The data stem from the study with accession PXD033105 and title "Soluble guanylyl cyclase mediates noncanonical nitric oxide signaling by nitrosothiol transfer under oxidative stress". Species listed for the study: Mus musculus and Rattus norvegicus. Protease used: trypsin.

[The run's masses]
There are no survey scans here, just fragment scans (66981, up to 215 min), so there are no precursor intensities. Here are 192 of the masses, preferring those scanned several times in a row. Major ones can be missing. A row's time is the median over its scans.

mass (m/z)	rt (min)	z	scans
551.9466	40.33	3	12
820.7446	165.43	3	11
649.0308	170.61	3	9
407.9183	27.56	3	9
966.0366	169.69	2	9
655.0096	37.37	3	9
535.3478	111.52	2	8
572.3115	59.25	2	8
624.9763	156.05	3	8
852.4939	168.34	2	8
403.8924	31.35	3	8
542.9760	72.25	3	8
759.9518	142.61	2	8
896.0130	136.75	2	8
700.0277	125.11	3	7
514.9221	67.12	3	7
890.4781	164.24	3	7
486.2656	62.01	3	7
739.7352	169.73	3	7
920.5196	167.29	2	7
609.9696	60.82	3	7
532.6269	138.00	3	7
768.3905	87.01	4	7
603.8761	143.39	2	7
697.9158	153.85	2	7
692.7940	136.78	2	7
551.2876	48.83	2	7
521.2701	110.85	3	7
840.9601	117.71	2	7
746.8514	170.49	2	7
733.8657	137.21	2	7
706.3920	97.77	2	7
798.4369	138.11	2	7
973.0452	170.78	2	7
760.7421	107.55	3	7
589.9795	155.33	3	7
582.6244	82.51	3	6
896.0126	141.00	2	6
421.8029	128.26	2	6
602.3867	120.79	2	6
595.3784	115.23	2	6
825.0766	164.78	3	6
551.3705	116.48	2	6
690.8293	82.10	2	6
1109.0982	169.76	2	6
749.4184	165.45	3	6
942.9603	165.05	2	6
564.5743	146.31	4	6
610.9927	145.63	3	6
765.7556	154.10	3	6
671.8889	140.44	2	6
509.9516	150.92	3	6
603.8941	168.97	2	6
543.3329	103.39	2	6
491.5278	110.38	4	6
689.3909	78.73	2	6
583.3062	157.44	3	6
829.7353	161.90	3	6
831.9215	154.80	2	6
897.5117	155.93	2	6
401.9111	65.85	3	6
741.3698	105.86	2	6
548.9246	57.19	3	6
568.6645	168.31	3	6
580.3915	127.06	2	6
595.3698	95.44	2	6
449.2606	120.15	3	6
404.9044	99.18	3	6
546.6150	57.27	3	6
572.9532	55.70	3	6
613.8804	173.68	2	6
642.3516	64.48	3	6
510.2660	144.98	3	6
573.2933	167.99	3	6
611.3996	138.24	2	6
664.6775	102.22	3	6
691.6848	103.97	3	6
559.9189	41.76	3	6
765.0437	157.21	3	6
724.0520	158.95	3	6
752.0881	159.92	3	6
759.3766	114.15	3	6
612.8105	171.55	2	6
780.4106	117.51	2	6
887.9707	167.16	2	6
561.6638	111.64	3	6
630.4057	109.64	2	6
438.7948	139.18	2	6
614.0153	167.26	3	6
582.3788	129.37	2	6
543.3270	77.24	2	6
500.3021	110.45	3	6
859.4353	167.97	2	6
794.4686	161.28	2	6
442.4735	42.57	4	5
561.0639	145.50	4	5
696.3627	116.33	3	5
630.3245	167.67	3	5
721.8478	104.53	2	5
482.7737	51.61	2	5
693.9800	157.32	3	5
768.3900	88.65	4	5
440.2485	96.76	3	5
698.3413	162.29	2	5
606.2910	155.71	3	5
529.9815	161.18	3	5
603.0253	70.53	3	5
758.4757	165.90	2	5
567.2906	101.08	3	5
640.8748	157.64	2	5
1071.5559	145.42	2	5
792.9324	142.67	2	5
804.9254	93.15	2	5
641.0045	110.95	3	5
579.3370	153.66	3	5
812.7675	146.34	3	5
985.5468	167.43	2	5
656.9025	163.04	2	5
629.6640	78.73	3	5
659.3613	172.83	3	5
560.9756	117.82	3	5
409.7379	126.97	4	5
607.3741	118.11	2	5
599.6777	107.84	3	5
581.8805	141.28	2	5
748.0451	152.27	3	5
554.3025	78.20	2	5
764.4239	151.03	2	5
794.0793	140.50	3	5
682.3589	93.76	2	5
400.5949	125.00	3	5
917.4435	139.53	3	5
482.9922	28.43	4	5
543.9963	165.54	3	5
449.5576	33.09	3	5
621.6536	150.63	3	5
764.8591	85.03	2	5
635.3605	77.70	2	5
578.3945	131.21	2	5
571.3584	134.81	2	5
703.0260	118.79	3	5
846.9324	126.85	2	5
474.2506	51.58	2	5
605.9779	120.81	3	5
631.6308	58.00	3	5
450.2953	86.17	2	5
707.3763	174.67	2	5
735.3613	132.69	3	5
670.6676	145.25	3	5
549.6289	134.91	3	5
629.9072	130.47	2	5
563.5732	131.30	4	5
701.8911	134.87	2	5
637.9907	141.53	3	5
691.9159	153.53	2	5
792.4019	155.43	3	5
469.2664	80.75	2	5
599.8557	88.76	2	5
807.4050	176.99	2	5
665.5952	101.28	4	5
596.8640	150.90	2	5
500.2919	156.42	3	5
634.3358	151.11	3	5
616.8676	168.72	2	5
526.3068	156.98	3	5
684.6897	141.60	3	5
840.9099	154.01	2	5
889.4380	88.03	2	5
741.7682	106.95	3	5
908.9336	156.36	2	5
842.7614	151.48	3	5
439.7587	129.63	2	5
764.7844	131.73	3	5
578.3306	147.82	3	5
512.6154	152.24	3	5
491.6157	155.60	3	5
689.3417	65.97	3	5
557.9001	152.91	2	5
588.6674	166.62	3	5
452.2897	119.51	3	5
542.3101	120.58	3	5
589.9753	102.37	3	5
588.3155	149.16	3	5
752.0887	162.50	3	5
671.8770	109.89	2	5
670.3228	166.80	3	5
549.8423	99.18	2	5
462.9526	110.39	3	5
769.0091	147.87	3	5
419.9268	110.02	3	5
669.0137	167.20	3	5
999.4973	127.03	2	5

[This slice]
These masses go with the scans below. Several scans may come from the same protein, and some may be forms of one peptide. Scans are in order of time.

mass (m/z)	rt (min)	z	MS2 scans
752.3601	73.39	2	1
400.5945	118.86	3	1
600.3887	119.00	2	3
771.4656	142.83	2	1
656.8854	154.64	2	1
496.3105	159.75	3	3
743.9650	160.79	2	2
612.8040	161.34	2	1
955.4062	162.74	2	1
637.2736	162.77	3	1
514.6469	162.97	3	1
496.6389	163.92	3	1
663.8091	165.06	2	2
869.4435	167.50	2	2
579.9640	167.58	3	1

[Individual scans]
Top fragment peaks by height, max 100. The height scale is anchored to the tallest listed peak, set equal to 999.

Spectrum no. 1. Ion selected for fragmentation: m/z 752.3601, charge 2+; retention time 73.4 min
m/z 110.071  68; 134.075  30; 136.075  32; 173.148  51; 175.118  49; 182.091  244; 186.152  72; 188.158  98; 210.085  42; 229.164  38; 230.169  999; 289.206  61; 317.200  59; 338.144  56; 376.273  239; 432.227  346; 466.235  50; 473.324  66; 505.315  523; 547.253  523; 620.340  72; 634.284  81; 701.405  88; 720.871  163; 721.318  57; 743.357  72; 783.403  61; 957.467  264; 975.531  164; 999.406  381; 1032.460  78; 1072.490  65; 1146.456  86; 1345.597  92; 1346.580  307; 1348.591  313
Peak labels: 376.273 -> y(1) +K(tmt), 505.315 -> y(2) +E, 620.340 -> y(3) +D, 783.403 -> y(4) +Y, 957.467 -> y(6) +SS, 1072.490 -> y(7) +D, 317.200 -> b(1) +(tmt)-S, 432.227 -> b(2) +D, 547.253 -> b(3) +D, 634.284 -> b(4) +S, 721.318 -> b(5) +S, 999.406 -> b(7) +YD, 289.206 -> a(1), 743.357 -> parent-H2O++, 136.075 -> imm. Y, 230.169 -> intact tag
Best match: (tmt)-SDDSSYDEK(tmt) (prob. 99%)
From: Serine--tRNA ligase, cytoplasmic (Sars1, Q6P799, Rattus norvegicus)

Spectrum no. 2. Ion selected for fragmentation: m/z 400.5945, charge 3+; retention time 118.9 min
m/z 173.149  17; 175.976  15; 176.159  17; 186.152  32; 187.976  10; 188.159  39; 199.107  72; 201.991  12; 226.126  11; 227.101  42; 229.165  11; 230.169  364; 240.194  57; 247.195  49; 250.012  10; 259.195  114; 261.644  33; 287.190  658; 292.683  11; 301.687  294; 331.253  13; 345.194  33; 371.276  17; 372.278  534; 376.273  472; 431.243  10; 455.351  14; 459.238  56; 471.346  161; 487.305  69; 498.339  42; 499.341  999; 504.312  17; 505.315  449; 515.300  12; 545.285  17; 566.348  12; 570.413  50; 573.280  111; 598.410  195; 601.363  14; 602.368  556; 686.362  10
Peak labels: 376.273 -> y(1) +K(tmt), 505.315 -> y(2) +E, 602.368 -> y(3) +P, 301.687 -> y(3)++, 287.190 -> b(1) +(tmt)-G, 499.341 -> b(3) +IV, 598.410 -> b(4) +V, 487.305 -> y(2)-H2O, 292.683 -> y(3)-H2O++, 259.195 -> a(1), 372.278 -> a(2), 471.346 -> a(3), 570.413 -> a(4), 199.107 -> int(PE-CO), 227.101 -> int(PE), 230.169 -> intact tag
Best match: (tmt)-GIVVPEK(tmt) (prob. 95%)
From: Serine--tRNA ligase, cytoplasmic (Sars1, Q6P799, Rattus norvegicus)

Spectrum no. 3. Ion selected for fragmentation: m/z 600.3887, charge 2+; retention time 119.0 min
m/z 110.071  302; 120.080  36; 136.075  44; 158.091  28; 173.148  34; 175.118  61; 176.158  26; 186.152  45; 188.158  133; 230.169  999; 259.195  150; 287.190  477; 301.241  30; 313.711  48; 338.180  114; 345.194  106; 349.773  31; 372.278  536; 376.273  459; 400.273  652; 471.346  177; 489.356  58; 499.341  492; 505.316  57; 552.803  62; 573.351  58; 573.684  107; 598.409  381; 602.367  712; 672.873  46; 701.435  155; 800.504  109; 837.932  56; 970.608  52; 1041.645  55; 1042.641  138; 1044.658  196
The same neutral mass as scan 2, at another charge and at about the same time. Shared peaks include scan 2's b(1), b(3), b(4), y(1), y(2) and y(3).
Peak labels: 376.273 -> y(1) +K(tmt), 505.316 -> y(2) +E, 602.367 -> y(3) +P, 701.435 -> y(4) +V, 800.504 -> y(5) +V, 287.190 -> b(1) +(tmt)-G, 400.273 -> b(2) +I, 499.341 -> b(3) +V, 598.409 -> b(4) +V, 259.195 -> a(1), 372.278 -> a(2), 471.346 -> a(3), 230.169 -> intact tag
Best match: (tmt)-GIVVPEK(tmt) (prob. 99%)
From: Serine--tRNA ligase, cytoplasmic (Sars1, Q6P799, Rattus norvegicus)

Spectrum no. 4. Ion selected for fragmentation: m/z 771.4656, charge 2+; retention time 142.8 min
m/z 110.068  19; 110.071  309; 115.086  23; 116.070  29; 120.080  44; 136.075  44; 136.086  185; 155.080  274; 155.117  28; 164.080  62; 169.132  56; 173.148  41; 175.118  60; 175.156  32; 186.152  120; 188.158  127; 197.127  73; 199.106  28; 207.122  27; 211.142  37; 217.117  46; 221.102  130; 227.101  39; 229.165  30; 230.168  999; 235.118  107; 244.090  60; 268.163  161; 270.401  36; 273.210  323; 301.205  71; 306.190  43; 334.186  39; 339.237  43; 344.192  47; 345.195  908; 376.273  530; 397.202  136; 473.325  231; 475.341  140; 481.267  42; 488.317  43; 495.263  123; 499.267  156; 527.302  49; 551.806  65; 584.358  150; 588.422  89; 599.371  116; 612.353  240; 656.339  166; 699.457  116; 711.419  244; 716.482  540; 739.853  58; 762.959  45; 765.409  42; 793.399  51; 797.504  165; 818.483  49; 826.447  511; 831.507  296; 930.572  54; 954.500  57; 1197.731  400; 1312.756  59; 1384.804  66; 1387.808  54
Peak labels: 376.273 -> y(1) +K(tmt), 475.341 -> y(2) +V, 588.422 -> y(3) +L, 716.482 -> y(4) +Q, 831.507 -> y(5) +D, 930.572 -> y(6) +V, 1197.731 -> y(9) +PGL, 599.371 -> y(9)++, 345.195 -> b(1) +(tmt)-D, 499.267 -> b(3) +PG, 612.353 -> b(4) +L, 711.419 -> b(5) +V, 826.447 -> b(6) +D, 954.500 -> b(7) +Q, 699.457 -> y(4)-NH3, 584.358 -> a(4), 155.080 -> int(PG), 244.090 -> int(DQ), 268.163 -> int(PGL), 230.168 -> intact tag
Best match: (tmt)-DPGLVDQLVK(tmt) (prob. 99%)
From: Serine--tRNA ligase, cytoplasmic (Sars1, Q6P799, Rattus norvegicus)

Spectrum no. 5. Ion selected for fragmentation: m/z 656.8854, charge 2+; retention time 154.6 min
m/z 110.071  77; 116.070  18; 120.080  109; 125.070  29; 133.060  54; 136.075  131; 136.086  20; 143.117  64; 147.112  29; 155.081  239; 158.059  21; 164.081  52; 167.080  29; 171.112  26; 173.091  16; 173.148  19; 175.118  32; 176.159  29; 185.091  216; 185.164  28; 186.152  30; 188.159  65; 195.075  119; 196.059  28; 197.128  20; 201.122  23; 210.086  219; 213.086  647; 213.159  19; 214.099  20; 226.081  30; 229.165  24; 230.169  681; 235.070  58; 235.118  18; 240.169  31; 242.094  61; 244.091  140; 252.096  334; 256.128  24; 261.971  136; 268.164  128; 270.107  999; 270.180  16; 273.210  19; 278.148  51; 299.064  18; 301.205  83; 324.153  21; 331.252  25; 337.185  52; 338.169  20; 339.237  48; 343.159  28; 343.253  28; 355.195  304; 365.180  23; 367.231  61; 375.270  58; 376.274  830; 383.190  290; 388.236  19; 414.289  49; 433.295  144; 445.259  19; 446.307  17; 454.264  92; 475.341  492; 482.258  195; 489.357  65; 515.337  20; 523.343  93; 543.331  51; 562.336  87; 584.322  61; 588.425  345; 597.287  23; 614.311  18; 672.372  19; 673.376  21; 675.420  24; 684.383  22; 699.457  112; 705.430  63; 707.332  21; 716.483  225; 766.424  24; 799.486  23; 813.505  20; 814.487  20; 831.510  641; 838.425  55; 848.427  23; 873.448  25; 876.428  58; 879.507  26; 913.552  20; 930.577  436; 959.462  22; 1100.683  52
Compared with scan 4, this peptide measures about 229.16 Da lighter. The peaks in common include that scan's y(1), y(2), y(3), y(4), y(5) and y(6). Moved by the same mass: that scan's b(3) to 270.107, b(4) to 383.190, b(5) to 482.258, b(6) to 597.287.
Peak labels: 376.274 -> y(1) +K(tmt), 475.341 -> y(2) +V, 588.425 -> y(3) +L, 716.483 -> y(4) +Q, 831.510 -> y(5) +D, 930.577 -> y(6) +V, 1100.683 -> y(8) +GL, 213.086 -> b(2) +DP, 270.107 -> b(3) +G, 383.190 -> b(4) +L, 482.258 -> b(5) +V, 597.287 -> b(6) +D, 838.425 -> b(8) +QL, 699.457 -> y(4)-NH3, 813.505 -> y(5)-H2O, 814.487 -> y(5)-NH3, 913.552 -> y(6)-NH3, 195.075 -> b(2)-H2O, 252.096 -> b(3)-H2O, 365.180 -> b(4)-H2O, 707.332 -> b(7)-H2O, 185.091 -> a(2), 355.195 -> a(4), 454.264 -> a(5), 143.117 -> int(GL-CO), 155.081 -> int(PG), 171.112 -> int(GL), 185.164 -> int(LV-CO), 213.159 -> int(LV), 244.091 -> int(DQ), 268.164 -> int(PGL), 270.180 -> int(GLV), 343.159 -> int(VDQ), 367.231 -> int(PGLV), 230.169 -> intact tag
Best match: DPGLVDQLVK(tmt) (prob. 99%)
From: Serine--tRNA ligase, cytoplasmic (Sars1, Q6P799, Rattus norvegicus)

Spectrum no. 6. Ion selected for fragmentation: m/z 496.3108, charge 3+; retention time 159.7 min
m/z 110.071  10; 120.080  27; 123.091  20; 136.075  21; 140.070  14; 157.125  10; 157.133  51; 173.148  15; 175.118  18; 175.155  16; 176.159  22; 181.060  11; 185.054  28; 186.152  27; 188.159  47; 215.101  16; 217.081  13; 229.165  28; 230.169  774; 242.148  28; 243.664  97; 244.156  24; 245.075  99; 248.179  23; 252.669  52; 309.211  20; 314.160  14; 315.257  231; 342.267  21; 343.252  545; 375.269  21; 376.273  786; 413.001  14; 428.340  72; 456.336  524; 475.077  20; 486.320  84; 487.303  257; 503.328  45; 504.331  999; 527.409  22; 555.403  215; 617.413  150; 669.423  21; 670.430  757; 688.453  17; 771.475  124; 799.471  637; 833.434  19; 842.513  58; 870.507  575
Peak labels: 376.273 -> y(1) +K(tmt), 504.331 -> y(2) +Q, 252.669 -> y(2)++, 617.413 -> y(3) +I, 309.211 -> y(3)++, 688.453 -> y(4) +A, 343.252 -> b(1) +(tmt)-L, 456.336 -> b(2) +L, 555.403 -> b(3) +V, 670.430 -> b(4) +D, 799.471 -> b(5) +E, 870.507 -> b(6) +A, 486.320 -> y(2)-H2O, 487.303 -> y(2)-NH3, 244.156 -> y(2)-NH3++, 315.257 -> a(1), 428.340 -> a(2), 527.409 -> a(3), 771.475 -> a(5), 842.513 -> a(6), 215.101 -> int(VD), 217.081 -> int(DE-CO), 242.148 -> int(IQ), 245.075 -> int(DE), 230.169 -> intact tag
Best match: (tmt)-LLVDEAIQK(tmt) (prob. 99%)
From: Serine--tRNA ligase, cytoplasmic (Sars1, Q6P799, Rattus norvegicus)

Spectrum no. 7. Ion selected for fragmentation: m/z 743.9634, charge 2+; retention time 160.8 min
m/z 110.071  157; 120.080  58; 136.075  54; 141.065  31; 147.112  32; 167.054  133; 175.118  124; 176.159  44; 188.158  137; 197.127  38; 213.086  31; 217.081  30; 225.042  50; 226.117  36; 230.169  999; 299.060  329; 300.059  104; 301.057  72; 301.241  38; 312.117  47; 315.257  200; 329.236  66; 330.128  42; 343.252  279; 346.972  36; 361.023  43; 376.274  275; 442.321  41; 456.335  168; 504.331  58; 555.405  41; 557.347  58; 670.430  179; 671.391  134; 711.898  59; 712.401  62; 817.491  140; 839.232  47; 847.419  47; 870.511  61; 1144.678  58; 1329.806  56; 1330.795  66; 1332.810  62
Same neutral mass as scan 6, in a different charge state. Shared peaks include scan 6's b(1), b(2), b(3), b(4), b(6), y(1) and y(2).
Peak labels: 376.274 -> y(1) +K(tmt), 504.331 -> y(2) +Q, 817.491 -> y(5) +EAI, 1144.678 -> y(8) +LVD, 343.252 -> b(1) +(tmt)-L, 456.335 -> b(2) +L, 555.405 -> b(3) +V, 670.430 -> b(4) +D, 870.511 -> b(6) +EA, 315.257 -> a(1), 230.169 -> intact tag
Best match: (tmt)-LLVDEAIQK(tmt) (prob. 99%)
From: Serine--tRNA ligase, cytoplasmic (Sars1, Q6P799, Rattus norvegicus)

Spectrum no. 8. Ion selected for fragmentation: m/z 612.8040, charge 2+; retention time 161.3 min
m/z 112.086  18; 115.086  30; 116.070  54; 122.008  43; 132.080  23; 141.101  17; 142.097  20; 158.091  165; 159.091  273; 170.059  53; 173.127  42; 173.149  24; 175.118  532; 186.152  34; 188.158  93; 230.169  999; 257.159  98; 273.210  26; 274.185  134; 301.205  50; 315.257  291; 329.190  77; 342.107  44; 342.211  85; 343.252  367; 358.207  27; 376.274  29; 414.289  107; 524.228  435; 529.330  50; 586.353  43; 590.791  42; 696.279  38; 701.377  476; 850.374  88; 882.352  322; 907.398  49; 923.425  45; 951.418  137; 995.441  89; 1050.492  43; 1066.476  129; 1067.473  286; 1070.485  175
Peak labels: 175.118 -> y(1) +R, 274.185 -> y(2) +V, 524.228 -> y(4) +C(mmts)T, 696.279 -> y(6) +GD, 882.352 -> y(7) +W, 343.252 -> b(1) +(tmt)-I, 529.330 -> b(2) +W, 586.353 -> b(3) +G, 701.377 -> b(4) +D, 850.374 -> b(5) +C(mmts), 951.418 -> b(6) +T, 1050.492 -> b(7) +V, 158.091 -> y(1)-NH3, 257.159 -> y(2)-NH3, 358.207 -> y(3)-NH3, 315.257 -> a(1), 923.425 -> a(6), 112.086 -> imm. R-NH3, 159.091 -> imm. W, 230.169 -> intact tag
Best match: (tmt)-IWGDC(mmts)TVR (prob. 99%)
From: Serine--tRNA ligase, cytoplasmic (Sars1, Q6P799, Rattus norvegicus)

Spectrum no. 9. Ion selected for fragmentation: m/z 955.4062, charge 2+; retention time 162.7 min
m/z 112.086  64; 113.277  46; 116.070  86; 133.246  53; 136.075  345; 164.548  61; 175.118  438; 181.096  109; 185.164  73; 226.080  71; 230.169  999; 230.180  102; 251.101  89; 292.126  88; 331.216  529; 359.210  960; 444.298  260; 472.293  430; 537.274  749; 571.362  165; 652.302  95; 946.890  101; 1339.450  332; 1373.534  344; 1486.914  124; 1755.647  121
Peak labels: 175.118 -> y(1) +R, 537.274 -> y(4) +YQA, 652.302 -> y(5) +D, 1339.450 -> y(11), 359.210 -> b(1) +(tmt)-E, 472.293 -> b(2) +L, 571.362 -> b(3) +V, 1373.534 -> b(10), 331.216 -> a(1), 444.298 -> a(2), 946.890 -> parent-NH3++, 292.126 -> int(YQ), 112.086 -> imm. R-NH3, 136.075 -> imm. Y, 230.169 -> intact tag
Best match: (tmt)-ELVSC(mmts)SNC(mmts)TDYQAR (prob. 90%)
From: Serine--tRNA ligase, cytoplasmic (Sars1, Q6P799, Rattus norvegicus)

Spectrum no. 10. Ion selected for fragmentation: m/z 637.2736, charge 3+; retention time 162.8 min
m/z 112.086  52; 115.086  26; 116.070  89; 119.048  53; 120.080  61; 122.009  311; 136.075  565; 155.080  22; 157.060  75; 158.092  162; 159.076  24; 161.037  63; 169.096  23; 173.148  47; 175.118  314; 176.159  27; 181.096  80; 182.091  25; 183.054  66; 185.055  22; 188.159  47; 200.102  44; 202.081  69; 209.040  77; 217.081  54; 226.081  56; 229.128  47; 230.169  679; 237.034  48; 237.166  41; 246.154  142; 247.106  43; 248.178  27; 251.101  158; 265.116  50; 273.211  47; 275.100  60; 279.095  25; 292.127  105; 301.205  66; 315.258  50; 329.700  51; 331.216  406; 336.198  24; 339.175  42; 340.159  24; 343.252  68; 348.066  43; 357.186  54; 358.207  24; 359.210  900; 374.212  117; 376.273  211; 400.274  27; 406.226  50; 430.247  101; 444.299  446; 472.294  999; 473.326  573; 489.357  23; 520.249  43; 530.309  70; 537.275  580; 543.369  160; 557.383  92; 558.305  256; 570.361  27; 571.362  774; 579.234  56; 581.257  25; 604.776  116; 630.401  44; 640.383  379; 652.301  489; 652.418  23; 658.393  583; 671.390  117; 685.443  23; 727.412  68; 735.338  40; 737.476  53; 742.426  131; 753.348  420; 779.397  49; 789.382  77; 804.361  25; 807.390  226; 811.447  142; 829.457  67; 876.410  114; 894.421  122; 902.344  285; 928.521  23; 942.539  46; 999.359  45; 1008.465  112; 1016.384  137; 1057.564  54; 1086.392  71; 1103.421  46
The same neutral mass as scan 9, in a different charge state and at about the same time. Recurring here: scan 9's b(1), b(2), b(3), y(1), y(4) and y(5).
Peak labels: 175.118 -> y(1) +R, 246.154 -> y(2) +A, 374.212 -> y(3) +Q, 537.275 -> y(4) +Y, 652.301 -> y(5) +D, 753.348 -> y(6) +T, 902.344 -> y(7) +C(mmts), 1016.384 -> y(8) +N, 1103.421 -> y(9) +S, 359.210 -> b(1) +(tmt)-E, 472.294 -> b(2) +L, 571.362 -> b(3) +V, 658.393 -> b(4) +S, 807.390 -> b(5) +C(mmts), 894.421 -> b(6) +S, 1008.465 -> b(7) +N, 158.092 -> y(1)-NH3, 229.128 -> y(2)-NH3, 357.186 -> y(3)-NH3, 520.249 -> y(4)-NH3, 735.338 -> y(6)-H2O, 999.359 -> y(8)-NH3, 1086.392 -> y(9)-NH3, 640.383 -> b(4)-H2O, 789.382 -> b(5)-H2O, 876.410 -> b(6)-H2O, 331.216 -> a(1), 444.299 -> a(2), 543.369 -> a(3), 630.401 -> a(4), 779.397 -> a(5), 200.102 -> int(QA), 202.081 -> int(SN), 209.040 -> int(SC(mmts)-CO), 217.081 -> int(TD), 237.034 -> int(SC(mmts)), 251.101 -> int(DY-CO), 279.095 -> int(DY), 292.127 -> int(YQ), 112.086 -> imm. R-NH3, 136.075 -> imm. Y, 230.169 -> intact tag
Best match: (tmt)-ELVSC(mmts)SNC(mmts)TDYQAR (prob. 99%)
From: Serine--tRNA ligase, cytoplasmic (Sars1, Q6P799, Rattus norvegicus)

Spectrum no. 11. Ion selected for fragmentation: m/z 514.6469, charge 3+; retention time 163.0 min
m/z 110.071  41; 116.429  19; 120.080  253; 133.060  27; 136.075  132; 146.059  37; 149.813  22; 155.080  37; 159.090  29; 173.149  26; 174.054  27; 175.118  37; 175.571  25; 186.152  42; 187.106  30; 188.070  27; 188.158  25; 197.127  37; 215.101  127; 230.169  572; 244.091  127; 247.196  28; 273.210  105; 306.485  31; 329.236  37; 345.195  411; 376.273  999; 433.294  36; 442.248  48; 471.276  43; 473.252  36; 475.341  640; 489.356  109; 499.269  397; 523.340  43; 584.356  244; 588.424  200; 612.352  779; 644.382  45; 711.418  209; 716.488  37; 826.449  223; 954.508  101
The same neutral mass as scan 4, at another charge, but 20 min later. Shared peaks include that scan's b(4), b(5), b(6), b(7), y(1), y(2), y(3) and y(4).
Peak labels: 376.273 -> y(1) +K(tmt), 475.341 -> y(2) +V, 588.424 -> y(3) +L, 716.488 -> y(4) +Q, 345.195 -> b(1) +(tmt)-D, 442.248 -> b(2) +P, 499.269 -> b(3) +G, 612.352 -> b(4) +L, 711.418 -> b(5) +V, 826.449 -> b(6) +D, 954.508 -> b(7) +Q, 471.276 -> a(3), 584.356 -> a(4), 155.080 -> int(PG), 187.106 -> int(VD-CO), 215.101 -> int(VD), 244.091 -> int(DQ), 230.169 -> intact tag
Best match: (tmt)-DPGLVDQLVK(tmt) (prob. 99%)
From: Serine--tRNA ligase, cytoplasmic (Sars1, Q6P799, Rattus norvegicus)

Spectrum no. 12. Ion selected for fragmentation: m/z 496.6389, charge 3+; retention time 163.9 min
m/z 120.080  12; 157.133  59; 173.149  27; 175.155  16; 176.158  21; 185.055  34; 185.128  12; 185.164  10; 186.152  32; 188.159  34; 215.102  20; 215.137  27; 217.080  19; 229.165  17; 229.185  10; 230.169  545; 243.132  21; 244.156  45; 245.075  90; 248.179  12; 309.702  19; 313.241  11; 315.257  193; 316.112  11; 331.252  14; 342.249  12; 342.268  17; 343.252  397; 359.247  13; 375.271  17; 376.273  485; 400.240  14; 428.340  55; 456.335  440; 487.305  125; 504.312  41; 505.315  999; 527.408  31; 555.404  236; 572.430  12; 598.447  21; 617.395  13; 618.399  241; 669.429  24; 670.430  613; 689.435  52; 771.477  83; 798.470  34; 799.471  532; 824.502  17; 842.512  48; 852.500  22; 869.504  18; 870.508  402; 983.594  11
Relative to scan 7, this peptide measures about 0.98 Da heavier. Recurring here: that scan's b(1), b(2), b(3), b(4), b(6) and y(1). Shifted by that mass: scan 7's y(2) to 505.315.
Peak labels: 376.273 -> y(1) +K(tmt), 505.315 -> y(2) +Q(deam), 618.399 -> y(3) +I, 309.702 -> y(3)++, 689.435 -> y(4) +A, 343.252 -> b(1) +(tmt)-L, 456.335 -> b(2) +L, 555.404 -> b(3) +V, 670.430 -> b(4) +D, 799.471 -> b(5) +E, 870.508 -> b(6) +A, 983.594 -> b(7) +I, 359.247 -> y(1)-NH3, 487.305 -> y(2)-H2O, 852.500 -> b(6)-H2O, 315.257 -> a(1), 428.340 -> a(2), 527.408 -> a(3), 771.477 -> a(5), 842.512 -> a(6), 157.133 -> int(AI-CO), 185.128 -> int(AI), 215.102 -> int(VD), 215.137 -> int(IQ(deam)-CO), 217.080 -> int(DE-CO), 243.132 -> int(IQ(deam)), 245.075 -> int(DE), 316.112 -> int(DEA), 230.169 -> intact tag
Best match: (tmt)-LLVDEAIQ(deam)K(tmt) (prob. 99%)
From: Serine--tRNA ligase, cytoplasmic (Sars1, Q6P799, Rattus norvegicus)

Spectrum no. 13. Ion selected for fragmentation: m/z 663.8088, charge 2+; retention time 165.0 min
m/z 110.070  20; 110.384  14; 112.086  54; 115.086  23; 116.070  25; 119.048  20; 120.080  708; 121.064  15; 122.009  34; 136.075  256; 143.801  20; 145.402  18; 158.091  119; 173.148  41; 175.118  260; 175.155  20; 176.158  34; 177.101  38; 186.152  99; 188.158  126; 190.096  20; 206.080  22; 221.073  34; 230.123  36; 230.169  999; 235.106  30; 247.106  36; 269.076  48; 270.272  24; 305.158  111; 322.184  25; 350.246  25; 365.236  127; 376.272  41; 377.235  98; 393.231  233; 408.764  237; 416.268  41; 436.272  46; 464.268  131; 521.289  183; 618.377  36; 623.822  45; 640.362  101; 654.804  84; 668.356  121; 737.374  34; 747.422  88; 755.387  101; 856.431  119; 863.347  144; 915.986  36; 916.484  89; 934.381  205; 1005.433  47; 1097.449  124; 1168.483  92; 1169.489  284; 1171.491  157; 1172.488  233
Peak labels: 175.118 -> y(1) +R, 322.184 -> y(2) +F, 863.347 -> y(7), 934.381 -> y(8) +A, 393.231 -> b(1) +(tmt)-Y, 464.268 -> b(2) +A, 521.289 -> b(3) +G, 668.356 -> b(4) +F, 755.387 -> b(5) +S, 856.431 -> b(6) +T, 1005.433 -> b(7) +C(mmts), 158.091 -> y(1)-NH3, 305.158 -> y(2)-NH3, 737.374 -> b(5)-H2O, 365.236 -> a(1), 436.272 -> a(2), 640.362 -> a(4), 654.804 -> parent-H2O++, 235.106 -> int(FS), 112.086 -> imm. R-NH3, 120.080 -> imm. F, 136.075 -> imm. Y, 230.169 -> intact tag
Best match: (tmt)-YAGFSTC(mmts)FR (prob. 99%)
From: Serine--tRNA ligase, cytoplasmic (Sars1, Q6P799, Rattus norvegicus)

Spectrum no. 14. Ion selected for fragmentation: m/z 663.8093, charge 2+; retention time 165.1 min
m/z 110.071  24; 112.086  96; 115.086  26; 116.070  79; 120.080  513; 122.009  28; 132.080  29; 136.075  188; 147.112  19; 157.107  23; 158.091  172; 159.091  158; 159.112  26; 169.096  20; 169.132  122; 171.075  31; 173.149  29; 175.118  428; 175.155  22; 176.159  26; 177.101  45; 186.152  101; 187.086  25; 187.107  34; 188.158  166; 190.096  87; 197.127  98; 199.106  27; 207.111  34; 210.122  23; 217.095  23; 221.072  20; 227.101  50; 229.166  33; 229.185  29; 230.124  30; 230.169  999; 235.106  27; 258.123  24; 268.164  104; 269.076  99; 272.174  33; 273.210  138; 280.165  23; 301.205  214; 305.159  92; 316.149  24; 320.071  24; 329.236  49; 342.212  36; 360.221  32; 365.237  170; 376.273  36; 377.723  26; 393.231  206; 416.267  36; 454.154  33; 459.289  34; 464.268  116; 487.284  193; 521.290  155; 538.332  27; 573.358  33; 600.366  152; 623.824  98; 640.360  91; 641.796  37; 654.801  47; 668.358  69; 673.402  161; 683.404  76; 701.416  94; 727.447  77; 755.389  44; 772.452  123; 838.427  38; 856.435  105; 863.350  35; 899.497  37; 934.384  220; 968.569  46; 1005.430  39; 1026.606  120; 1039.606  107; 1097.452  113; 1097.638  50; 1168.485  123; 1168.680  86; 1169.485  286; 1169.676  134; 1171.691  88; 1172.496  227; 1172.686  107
The same precursor as scan 13 and at about the same time. Shared peaks include that scan's b(3), b(4), b(5), b(6), b(7), y(1), y(7) and y(8).
Peak labels: 175.118 -> y(1) +R, 863.350 -> y(7), 934.384 -> y(8) +A, 393.231 -> b(1) +(tmt)-Y, 464.268 -> b(2) +A, 521.290 -> b(3) +G, 668.358 -> b(4) +F, 755.389 -> b(5) +S, 856.435 -> b(6) +T, 1005.430 -> b(7) +C(mmts), 157.107 -> y(1)-H2O, 158.091 -> y(1)-NH3, 305.159 -> y(2)-NH3, 454.154 -> y(3)-NH3, 838.427 -> b(6)-H2O, 365.237 -> a(1), 640.360 -> a(4), 654.801 -> parent-H2O++, 112.086 -> imm. R-NH3, 120.080 -> imm. F, 136.075 -> imm. Y, 230.169 -> intact tag
Best match: (tmt)-YAGFSTC(mmts)FR (prob. 99%)
From: Serine--tRNA ligase, cytoplasmic (Sars1, Q6P799, Rattus norvegicus)

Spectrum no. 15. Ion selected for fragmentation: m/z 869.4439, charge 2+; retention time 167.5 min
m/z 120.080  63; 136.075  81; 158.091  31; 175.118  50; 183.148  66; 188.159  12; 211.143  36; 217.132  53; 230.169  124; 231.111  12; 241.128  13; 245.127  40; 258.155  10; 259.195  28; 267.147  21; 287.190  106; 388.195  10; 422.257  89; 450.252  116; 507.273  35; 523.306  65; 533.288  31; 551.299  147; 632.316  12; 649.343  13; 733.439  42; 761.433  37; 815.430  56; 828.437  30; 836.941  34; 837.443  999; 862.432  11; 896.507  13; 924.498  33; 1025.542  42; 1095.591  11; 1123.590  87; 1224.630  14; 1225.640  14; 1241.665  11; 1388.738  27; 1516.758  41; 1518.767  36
Peak labels: 175.118 -> y(1) +R, 287.190 -> b(1) +(tmt)-G, 450.252 -> b(2) +Y, 551.299 -> b(3) +T, 761.433 -> b(5) +PI, 924.498 -> b(6) +Y, 1025.542 -> b(7) +T, 158.091 -> y(1)-NH3, 258.155 -> y(2)-CH4SO, 649.343 -> y(5)-CH4SO, 1123.590 -> y(9)-CH4SO, 1224.630 -> y(10)-CH4SO, 533.288 -> b(3)-H2O, 259.195 -> a(1), 422.257 -> a(2), 523.306 -> a(3), 733.439 -> a(5), 896.507 -> a(6), 837.443 -> parent-CH4SO++, 120.080 -> imm. F, 136.075 -> imm. Y, 230.169 -> intact tag, 1225.640 -> y(10)-CH4SO iso1
Best match: (tmt)-GYTPIYTPFFM(ox)R (prob. 99%)
From: Serine--tRNA ligase, cytoplasmic (Sars1, Q6P799, Rattus norvegicus)

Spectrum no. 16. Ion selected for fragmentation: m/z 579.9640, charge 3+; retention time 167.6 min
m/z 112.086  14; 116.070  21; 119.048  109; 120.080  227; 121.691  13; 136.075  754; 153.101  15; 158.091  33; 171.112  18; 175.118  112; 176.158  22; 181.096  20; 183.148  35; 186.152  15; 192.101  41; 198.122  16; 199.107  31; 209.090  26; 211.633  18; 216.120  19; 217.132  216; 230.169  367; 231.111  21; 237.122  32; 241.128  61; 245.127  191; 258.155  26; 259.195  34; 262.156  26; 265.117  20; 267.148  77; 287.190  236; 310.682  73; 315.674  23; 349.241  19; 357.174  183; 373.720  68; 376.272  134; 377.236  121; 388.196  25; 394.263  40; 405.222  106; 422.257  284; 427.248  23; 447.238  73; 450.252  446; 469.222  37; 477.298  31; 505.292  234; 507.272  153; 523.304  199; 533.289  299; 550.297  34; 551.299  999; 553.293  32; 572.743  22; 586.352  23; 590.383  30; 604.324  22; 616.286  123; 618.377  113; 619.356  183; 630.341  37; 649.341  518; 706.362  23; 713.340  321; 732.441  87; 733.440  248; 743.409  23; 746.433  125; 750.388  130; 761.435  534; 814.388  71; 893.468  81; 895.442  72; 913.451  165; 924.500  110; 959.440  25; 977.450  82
Same neutral mass as scan 15, in a different charge state and at about the same time. Shared peaks include that scan's b(1), b(2), b(3), b(5), b(6) and y(1).
Peak labels: 175.118 -> y(1) +R, 469.222 -> y(3) +FM(ox), 616.286 -> y(4) +F, 713.340 -> y(5) +P, 357.174 -> y(5)++, 814.388 -> y(6) +T, 977.450 -> y(7) +Y, 287.190 -> b(1) +(tmt)-G, 450.252 -> b(2) +Y, 551.299 -> b(3) +T, 761.435 -> b(5) +PI, 924.500 -> b(6) +Y, 158.091 -> y(1)-NH3, 258.155 -> y(2)-CH4SO, 405.222 -> y(3)-CH4SO, 649.341 -> y(5)-CH4SO, 750.388 -> y(6)-CH4SO, 913.451 -> y(7)-CH4SO, 959.440 -> y(7)-H2O, 533.289 -> b(3)-H2O, 630.341 -> b(4)-H2O, 259.195 -> a(1), 422.257 -> a(2), 523.304 -> a(3), 733.440 -> a(5), 171.112 -> int(TP-CO), 181.096 -> int(TP-H2O), 199.107 -> int(TP), 217.132 -> int(PF-CO), 237.122 -> int(YT-CO), 245.127 -> int(PF), 265.117 -> int(YT), 112.086 -> imm. R-NH3, 120.080 -> imm. F, 136.075 -> imm. Y, 230.169 -> intact tag
Best match: (tmt)-GYTPIYTPFFM(ox)R (prob. 99%)
From: Serine--tRNA ligase, cytoplasmic (Sars1, Q6P799, Rattus norvegicus)

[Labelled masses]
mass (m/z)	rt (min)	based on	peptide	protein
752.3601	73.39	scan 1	(tmt)-SDDSSYDEK(tmt)	Sars1
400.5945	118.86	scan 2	(tmt)-GIVVPEK(tmt)	Sars1
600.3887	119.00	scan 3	(tmt)-GIVVPEK(tmt)	Sars1
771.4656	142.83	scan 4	(tmt)-DPGLVDQLVK(tmt)	Sars1
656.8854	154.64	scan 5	DPGLVDQLVK(tmt)	Sars1
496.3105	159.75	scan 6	(tmt)-LLVDEAIQK(tmt)	Sars1
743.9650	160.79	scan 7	(tmt)-LLVDEAIQK(tmt)	Sars1
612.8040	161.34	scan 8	(tmt)-IWGDC(mmts)TVR	Sars1
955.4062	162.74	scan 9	(tmt)-ELVSC(mmts)SNC(mmts)TDYQAR	Sars1
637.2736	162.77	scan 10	(tmt)-ELVSC(mmts)SNC(mmts)TDYQAR	Sars1
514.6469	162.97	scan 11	(tmt)-DPGLVDQLVK(tmt)	Sars1
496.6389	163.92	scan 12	(tmt)-LLVDEAIQ(deam)K(tmt)	Sars1
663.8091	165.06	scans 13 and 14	(tmt)-YAGFSTC(mmts)FR	Sars1
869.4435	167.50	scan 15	(tmt)-GYTPIYTPFFM(ox)R	Sars1
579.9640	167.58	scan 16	(tmt)-GYTPIYTPFFM(ox)R	Sars1

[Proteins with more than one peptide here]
- Scans 1, 2, 3, 4, 5, 6, 7, 8, 9, 10, 11, 12, 13, 14, 15 and 16: 8 peptides of Serine--tRNA ligase, cytoplasmic (Sars1, Q6P799, Rattus norvegicus). These scans cover residues 29-38, 108-116, 158-165, 219-230, 258-266, 294-302, 391-404 and 449-455 of its 512 residues.